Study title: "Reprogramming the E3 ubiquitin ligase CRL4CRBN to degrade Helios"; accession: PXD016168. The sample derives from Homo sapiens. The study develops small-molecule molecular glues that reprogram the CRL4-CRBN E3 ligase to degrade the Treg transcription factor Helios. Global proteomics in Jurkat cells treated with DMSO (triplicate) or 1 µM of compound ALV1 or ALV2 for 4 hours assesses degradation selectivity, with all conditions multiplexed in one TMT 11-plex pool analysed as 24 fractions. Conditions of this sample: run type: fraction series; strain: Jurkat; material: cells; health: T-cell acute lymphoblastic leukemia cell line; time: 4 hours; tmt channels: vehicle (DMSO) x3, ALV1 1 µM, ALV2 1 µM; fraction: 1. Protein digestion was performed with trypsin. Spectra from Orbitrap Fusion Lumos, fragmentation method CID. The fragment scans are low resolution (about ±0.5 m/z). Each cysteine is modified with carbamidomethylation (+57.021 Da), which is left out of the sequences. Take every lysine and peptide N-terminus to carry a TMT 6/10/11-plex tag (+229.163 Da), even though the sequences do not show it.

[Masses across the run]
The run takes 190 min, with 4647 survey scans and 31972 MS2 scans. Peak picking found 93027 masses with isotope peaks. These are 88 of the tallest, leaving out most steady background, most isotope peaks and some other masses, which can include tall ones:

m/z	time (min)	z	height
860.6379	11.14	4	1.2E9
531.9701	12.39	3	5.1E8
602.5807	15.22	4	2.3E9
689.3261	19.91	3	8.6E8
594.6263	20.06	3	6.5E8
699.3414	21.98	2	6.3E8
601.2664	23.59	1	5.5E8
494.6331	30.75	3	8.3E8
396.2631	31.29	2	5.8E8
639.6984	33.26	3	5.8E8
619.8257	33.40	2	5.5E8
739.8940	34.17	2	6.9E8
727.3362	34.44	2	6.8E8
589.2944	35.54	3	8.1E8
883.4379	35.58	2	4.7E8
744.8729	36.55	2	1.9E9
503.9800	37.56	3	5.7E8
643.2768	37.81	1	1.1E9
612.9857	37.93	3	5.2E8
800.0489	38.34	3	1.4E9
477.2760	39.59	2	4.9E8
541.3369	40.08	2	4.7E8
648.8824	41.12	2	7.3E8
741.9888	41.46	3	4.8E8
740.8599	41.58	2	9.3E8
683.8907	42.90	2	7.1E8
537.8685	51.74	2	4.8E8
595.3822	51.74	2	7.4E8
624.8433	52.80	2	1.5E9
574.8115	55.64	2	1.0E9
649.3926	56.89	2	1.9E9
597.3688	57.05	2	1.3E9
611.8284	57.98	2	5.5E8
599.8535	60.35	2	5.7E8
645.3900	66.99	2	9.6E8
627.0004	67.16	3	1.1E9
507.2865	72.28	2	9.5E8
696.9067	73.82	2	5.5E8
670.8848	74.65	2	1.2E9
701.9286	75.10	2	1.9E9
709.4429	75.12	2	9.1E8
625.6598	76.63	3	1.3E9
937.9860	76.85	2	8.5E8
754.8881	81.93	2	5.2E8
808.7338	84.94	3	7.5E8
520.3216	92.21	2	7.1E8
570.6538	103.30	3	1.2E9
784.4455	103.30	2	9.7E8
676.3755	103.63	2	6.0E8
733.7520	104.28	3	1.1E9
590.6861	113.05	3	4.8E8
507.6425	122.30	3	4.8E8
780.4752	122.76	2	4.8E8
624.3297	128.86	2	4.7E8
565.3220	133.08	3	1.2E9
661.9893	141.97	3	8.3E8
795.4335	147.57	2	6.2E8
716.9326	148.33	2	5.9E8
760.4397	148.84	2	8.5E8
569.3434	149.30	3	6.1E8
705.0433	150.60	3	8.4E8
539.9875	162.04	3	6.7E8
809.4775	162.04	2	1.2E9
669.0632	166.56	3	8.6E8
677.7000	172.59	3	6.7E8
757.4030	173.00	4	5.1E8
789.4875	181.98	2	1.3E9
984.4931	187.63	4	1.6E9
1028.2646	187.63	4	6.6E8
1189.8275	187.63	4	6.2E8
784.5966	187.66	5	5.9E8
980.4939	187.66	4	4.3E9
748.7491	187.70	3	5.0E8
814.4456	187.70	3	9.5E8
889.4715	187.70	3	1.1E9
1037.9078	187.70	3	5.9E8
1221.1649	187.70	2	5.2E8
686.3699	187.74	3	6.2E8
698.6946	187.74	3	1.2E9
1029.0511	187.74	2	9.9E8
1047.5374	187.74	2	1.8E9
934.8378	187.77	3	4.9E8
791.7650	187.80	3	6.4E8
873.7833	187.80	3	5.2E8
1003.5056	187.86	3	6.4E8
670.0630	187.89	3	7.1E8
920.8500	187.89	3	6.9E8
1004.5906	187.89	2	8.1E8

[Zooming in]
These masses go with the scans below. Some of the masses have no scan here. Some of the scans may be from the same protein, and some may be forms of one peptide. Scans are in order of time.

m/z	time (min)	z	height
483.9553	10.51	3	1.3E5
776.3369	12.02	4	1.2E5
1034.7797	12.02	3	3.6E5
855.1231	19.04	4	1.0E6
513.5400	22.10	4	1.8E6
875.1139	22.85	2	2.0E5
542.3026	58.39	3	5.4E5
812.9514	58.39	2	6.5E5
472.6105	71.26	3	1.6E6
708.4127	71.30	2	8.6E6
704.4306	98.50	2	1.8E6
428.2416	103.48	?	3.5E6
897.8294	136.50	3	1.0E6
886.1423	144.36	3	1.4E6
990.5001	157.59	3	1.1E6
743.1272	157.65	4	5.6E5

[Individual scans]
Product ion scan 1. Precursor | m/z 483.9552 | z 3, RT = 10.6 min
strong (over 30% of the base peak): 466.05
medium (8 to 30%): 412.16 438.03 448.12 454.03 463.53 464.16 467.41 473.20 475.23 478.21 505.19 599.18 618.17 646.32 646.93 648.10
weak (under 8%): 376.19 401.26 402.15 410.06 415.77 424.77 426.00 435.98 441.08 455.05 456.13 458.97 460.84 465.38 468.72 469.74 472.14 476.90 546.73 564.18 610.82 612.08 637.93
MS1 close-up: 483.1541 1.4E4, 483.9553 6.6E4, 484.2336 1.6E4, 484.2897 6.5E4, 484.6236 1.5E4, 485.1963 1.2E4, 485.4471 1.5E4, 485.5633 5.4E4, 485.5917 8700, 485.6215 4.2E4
Match: none found

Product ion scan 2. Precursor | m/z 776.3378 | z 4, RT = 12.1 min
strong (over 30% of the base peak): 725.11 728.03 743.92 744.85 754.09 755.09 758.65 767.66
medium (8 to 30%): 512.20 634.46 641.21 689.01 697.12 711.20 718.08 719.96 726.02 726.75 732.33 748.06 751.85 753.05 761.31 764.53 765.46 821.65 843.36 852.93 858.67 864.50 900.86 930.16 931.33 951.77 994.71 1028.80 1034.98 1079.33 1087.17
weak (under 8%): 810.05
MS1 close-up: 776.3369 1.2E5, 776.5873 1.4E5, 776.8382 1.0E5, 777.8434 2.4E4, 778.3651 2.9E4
Match: DQSEQETSDADQHVTSNASDSESSYR
Probability: 0.90
Protein: Isoform 2 of Disks large homolog 1 (DLG1, Q12959-2)
Explained peaks:
* 512.20 = y4
* 641.21 = y5
* 728.03 = y6
* 843.36 = y7
* 930.16 = y8
* 689.01 = b4
* 994.71 = b16++
* 1087.17 = b18++
* 711.20 = y6-NH3
* 931.33 = y8 isotope

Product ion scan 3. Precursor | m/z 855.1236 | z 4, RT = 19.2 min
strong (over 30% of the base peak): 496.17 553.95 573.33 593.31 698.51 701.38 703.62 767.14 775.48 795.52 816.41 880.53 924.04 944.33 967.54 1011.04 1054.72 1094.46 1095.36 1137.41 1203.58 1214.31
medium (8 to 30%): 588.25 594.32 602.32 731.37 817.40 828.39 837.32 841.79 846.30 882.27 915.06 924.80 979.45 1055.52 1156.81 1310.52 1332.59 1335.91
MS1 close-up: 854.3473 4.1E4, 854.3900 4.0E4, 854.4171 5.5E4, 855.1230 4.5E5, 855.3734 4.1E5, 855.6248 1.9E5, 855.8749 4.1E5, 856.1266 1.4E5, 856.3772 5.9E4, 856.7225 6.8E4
Match: ENDIDYDSESSSSGLGHSSDDSSSHGCK
Probability: 0.99
Protein: Sorting nexin-10 (SNX10, Q9Y5X0)
Explained peaks:
* 593.31 = y3
* 817.40 = y5
* 553.95 = y8++
* 698.51 = y11++
* 795.52 = y13++
* 880.53 = y15++
* 924.04 = y16++
* 967.54 = y17++
* 1011.04 = y18++
* 1054.72 = y19++
* 703.62 = y19+++
* 775.48 = y21+++
* 944.33 = y25+++
* 588.25 = b3
* 701.38 = b4
* 816.41 = b5
* 979.45 = b6
* 1094.46 = b7
* 1310.52 = b9
* 1156.81 = b20++
* 1214.31 = b21++
* 915.06 = b15++ or y16-H2O++
* 594.32 = y3 isotope
* 1095.36 = b7 isotope

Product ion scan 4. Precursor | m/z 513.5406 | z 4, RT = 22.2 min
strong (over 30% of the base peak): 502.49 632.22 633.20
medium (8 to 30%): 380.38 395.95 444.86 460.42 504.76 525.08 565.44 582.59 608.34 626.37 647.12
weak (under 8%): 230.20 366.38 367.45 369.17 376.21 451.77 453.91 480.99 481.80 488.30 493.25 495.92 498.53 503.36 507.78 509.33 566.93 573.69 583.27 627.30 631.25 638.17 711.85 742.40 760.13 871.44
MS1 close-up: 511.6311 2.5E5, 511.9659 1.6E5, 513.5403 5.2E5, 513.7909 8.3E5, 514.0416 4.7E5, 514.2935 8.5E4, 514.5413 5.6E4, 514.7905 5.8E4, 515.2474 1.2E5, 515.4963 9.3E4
Match: RFPEEDEEGKK
Probability: 0.99
Protein: Sorting nexin-10 (SNX10, Q9Y5X0)
Explained peaks:
* 376.21 = y1
* 395.95 = y3++
* 460.42 = y4++
* 525.08 = y5++
* 582.59 = y6++
* 647.12 = y7++
* 760.13 = y9++
* 380.38 = b4++
* 444.86 = b5++
* 502.49 = b6++
* 566.93 = b7++
* 631.25 = b8++
* 742.40 = b4-NH3

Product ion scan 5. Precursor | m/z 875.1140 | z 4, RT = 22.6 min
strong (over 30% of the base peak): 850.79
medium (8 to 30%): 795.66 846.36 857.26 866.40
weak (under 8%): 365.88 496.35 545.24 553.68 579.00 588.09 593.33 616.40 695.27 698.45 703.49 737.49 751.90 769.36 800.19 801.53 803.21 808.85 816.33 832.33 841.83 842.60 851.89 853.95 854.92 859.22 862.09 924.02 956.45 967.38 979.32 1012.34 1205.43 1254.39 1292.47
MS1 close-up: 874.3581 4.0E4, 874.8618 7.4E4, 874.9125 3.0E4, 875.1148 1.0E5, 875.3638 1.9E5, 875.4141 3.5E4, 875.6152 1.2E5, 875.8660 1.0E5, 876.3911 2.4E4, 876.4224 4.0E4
Match: ENDIDYDS(ph)ESSSSGLGHSSDDSSSHGCK
Probability: 0.45
Other candidates: ENDIDYDSES(ph)SSSGLGHSSDDSSSHGCK 0.20; ENDIDYDSESS(ph)SSGLGHSSDDSSSHGCK 0.20; ENDIDYDSESSS(ph)SGLGHSSDDSSSHGCK 0.05
The peaks do not settle the modification site.
Protein: Sorting nexin-10 (SNX10, Q9Y5X0)
Explained peaks for the first candidate:
* 593.33 = y3
* 365.88 = y4++
* 496.35 = y7++
* 553.68 = y8++
* 795.66 = y13++
* 924.02 = y16++
* 967.38 = y17++
* 588.09 = b3
* 816.33 = b5
* 979.32 = b6
* 850.79 = parent-H3PO4++++

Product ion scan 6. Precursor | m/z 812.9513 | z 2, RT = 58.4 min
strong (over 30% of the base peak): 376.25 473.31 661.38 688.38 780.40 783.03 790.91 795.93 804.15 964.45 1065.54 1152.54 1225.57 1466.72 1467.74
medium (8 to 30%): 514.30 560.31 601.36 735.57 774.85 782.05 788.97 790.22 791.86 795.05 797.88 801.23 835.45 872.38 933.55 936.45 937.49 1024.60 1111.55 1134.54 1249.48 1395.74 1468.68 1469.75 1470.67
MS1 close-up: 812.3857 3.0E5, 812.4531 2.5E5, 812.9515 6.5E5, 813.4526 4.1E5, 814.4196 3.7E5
Match: GLNSSFETSPK
Probability: 0.99
Protein: Serine/threonine-protein kinase VRK3 (VRK3, Q8IV63)
Explained peaks:
* 376.25 = y1
* 473.31 = y2
* 560.31 = y3
* 661.38 = y4
* 937.49 = y6
* 1024.60 = y7
* 1111.55 = y8
* 1225.57 = y9
* 514.30 = b3
* 601.36 = b4
* 688.38 = b5
* 835.45 = b6
* 964.45 = b7
* 1065.54 = b8
* 1152.54 = b9
* 1249.48 = b10
* 1134.54 = b9-H2O
* 936.45 = a7
* 804.15 = parent-H2O++

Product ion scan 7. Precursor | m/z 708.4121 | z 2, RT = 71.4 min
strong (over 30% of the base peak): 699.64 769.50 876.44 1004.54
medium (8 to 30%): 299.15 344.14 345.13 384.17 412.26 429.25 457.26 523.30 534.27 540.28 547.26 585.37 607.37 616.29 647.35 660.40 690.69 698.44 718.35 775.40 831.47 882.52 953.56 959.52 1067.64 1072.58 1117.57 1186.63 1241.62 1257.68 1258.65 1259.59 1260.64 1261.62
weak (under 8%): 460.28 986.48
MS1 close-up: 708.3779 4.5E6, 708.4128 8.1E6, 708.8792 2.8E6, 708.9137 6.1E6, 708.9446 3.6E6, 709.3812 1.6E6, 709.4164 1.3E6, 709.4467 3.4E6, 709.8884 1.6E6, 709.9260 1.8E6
Match: NLQLALANSSR
Probability: 0.99
Protein: DNA topoisomerase 2-binding protein 1 (TOPBP1, Q92547)
Explained peaks:
* 534.27 = y5
* 647.35 = y6
* 718.35 = y7
* 831.47 = y8
* 959.52 = y9
* 1072.58 = y10
* 344.14 = b1
* 457.26 = b2
* 585.37 = b3
* 698.44 = b4
* 769.50 = b5
* 882.52 = b6
* 953.56 = b7
* 1067.64 = b8
* 1241.62 = b10
* 429.25 = a2
* 699.64 = parent-H2O++

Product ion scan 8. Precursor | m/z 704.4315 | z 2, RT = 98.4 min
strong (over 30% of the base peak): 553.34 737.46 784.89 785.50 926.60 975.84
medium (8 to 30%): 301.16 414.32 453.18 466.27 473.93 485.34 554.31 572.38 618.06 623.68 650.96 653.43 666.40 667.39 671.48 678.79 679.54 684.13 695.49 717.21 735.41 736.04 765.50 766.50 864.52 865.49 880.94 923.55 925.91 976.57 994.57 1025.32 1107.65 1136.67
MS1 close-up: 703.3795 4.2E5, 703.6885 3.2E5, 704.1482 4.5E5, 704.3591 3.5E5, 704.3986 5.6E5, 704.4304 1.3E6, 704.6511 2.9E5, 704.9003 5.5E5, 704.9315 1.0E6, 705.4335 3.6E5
Match: ALASVPSPALPR
Probability: 0.99
Protein: Mitogen-activated protein kinase-binding protein 1 (MAPKBP1, O60336)
Explained peaks:
* 553.34 = y5
* 737.46 = y7
* 923.55 = y9
* 994.57 = y10
* 1107.65 = y11
* 301.16 = b1
* 414.32 = b2
* 485.34 = b3
* 572.38 = b4
* 671.48 = b5
* 1136.67 = b10
* 976.57 = y10-H2O
* 653.43 = b5-H2O
* 695.49 = parent-H2O++
* 554.31 = y5 isotope

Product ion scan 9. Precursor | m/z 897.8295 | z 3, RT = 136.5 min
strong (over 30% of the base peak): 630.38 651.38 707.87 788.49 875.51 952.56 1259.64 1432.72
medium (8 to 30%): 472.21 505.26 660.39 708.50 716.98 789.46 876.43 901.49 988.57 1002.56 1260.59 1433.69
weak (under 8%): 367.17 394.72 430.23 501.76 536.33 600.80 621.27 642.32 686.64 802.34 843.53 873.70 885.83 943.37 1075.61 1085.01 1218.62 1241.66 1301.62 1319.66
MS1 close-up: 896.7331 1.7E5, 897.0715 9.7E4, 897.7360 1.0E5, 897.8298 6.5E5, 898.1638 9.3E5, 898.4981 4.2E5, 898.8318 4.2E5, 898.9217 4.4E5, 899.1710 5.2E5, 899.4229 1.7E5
Match: SLPSSTVTSETLPSSLSPSVEK
Probability: 0.99
Protein: Isoform 2 of Disks large homolog 1 (DLG1, Q12959-2) (or a close relative)
Explained peaks:
* 505.26 = y2
* 788.49 = y5
* 394.72 = y5++
* 875.51 = y6
* 988.57 = y7
* 1075.61 = y8
* 1259.64 = y10
* 630.38 = y10++
* 430.23 = b2
* 802.34 = b6
* 901.49 = b7
* 1002.56 = b8
* 501.76 = b8++
* 1218.62 = b10
* 1319.66 = b11
* 660.39 = b11++
* 1432.72 = b12
* 716.98 = b12++
* 952.56 = b17++
* 1241.66 = y10-H2O
* 1301.62 = b11-H2O
* 651.38 = b11-H2O++
* 707.87 = b12-H2O++
* 843.53 = b15-H2O++
* 1085.01 = b20-H2O++
* 789.46 = y5 isotope
* 876.43 = y6 isotope
* 1260.59 = y10 isotope
* 1433.69 = b12 isotope

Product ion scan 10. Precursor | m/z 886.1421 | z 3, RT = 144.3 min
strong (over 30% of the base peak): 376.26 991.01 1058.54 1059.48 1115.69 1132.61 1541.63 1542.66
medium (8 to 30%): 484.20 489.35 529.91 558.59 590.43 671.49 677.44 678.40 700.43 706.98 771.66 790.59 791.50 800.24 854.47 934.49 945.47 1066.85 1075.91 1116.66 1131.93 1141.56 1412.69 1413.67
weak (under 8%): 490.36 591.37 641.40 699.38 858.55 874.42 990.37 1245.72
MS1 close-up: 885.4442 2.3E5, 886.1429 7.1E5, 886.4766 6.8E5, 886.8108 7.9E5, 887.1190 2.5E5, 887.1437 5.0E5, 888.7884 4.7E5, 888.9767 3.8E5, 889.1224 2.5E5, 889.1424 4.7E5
Match: QTEEGGNLPDAAEPDIISTIK
Probability: 0.90
Protein: Transient receptor potential cation channel subfamily M member 7 (TRPM7, Q96QT4)
Explained peaks:
* 376.26 = y1
* 489.35 = y2
* 590.43 = y3
* 677.44 = y4
* 790.59 = y5
* 1115.69 = y8
* 558.59 = y8++
* 800.24 = y13++
* 945.47 = b7
* 1058.54 = b8
* 529.91 = b8++
* 671.49 = b11++
* 1412.69 = b12
* 706.98 = b12++
* 1541.63 = b13
* 771.66 = b13++
* 990.37 = b17++
* 699.38 = b4-H2O
* 700.43 = b4-NH3
* 490.36 = y2 isotope
* 591.37 = y3 isotope
* 678.40 = y4 isotope
* 791.50 = y5 isotope
* 1059.48 = b8 isotope
* 1116.66 = y8 isotope
* 1413.67 = b12 isotope

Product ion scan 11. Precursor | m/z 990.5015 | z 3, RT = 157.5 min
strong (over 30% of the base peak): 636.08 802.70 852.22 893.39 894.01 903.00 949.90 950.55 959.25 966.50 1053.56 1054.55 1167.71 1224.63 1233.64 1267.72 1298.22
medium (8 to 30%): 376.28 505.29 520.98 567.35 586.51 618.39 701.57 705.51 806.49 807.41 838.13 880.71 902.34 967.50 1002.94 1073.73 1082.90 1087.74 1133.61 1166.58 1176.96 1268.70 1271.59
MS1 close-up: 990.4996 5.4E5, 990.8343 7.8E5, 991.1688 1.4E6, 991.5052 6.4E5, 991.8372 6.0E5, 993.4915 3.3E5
Match: AEHPVYNMVMSDVTISCTSLEK
Probability: 0.99
Protein: DNA topoisomerase 2-binding protein 1 (TOPBP1, Q92547)
Explained peaks:
* 376.28 = y1
* 505.29 = y2
* 618.39 = y3
* 705.51 = y4
* 806.49 = y5
* 966.50 = y6
* 1053.56 = y7
* 1166.58 = y8
* 1267.72 = y9
* 567.35 = b3
* 520.98 = b7++
* 586.51 = b8++
* 636.08 = b9++
* 701.57 = b10++
* 802.70 = b12++
* 852.22 = b13++
* 902.34 = b14++
* 959.25 = b15++
* 1002.94 = b16++
* 1082.90 = b17++
* 1176.96 = b19++
* 893.39 = b14-H2O++
* 1073.73 = b17-H2O++
* 1167.71 = b19-H2O++
* 807.41 = y5 isotope
* 967.50 = y6 isotope
* 1054.55 = y7 isotope
* 1268.70 = y9 isotope

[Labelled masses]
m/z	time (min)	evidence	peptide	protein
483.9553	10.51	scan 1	no label	-
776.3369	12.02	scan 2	DQSEQETSDADQHVTSNASDSESSYR	DLG1
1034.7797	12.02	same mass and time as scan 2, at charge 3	DQSEQETSDADQHVTSNASDSESSYR	DLG1
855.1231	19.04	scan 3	ENDIDYDSESSSSGLGHSSDDSSSHGCK	SNX10
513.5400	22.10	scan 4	RFPEEDEEGKK	SNX10
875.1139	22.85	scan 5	ENDIDYDS(ph)ESSSSGLGHSSDDSSSHGCK (site uncertain)	SNX10
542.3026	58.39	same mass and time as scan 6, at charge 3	GLNSSFETSPK	VRK3
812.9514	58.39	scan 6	GLNSSFETSPK	VRK3
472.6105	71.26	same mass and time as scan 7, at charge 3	NLQLALANSSR	TOPBP1
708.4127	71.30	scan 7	NLQLALANSSR	TOPBP1
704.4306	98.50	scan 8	ALASVPSPALPR	MAPKBP1
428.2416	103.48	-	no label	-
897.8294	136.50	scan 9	SLPSSTVTSETLPSSLSPSVEK	DLG1 (or a close relative)
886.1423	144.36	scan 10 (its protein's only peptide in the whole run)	QTEEGGNLPDAAEPDIISTIK	TRPM7 (rests on one peptide)
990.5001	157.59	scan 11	AEHPVYNMVMSDVTISCTSLEK	TOPBP1
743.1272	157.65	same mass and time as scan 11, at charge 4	AEHPVYNMVMSDVTISCTSLEK	TOPBP1

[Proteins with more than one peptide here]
- Scans 2 and 9: 2 peptides of Isoform 2 of Disks large homolog 1 (DLG1, Q12959-2). These scans cover residues 86-107 and 691-716 of its 926 residues. 1 of the peptides could also come from a close relative.
- Scans 3, 4 and 5: 2 peptides of Sorting nexin-10 (SNX10, Q9Y5X0). These scans cover residues 155-193 of its 201 residues.
- Scans 7 and 11: 2 peptides of DNA topoisomerase 2-binding protein 1 (TOPBP1, Q92547). These scans cover residues 97-118 and 870-880 of its 1522 residues.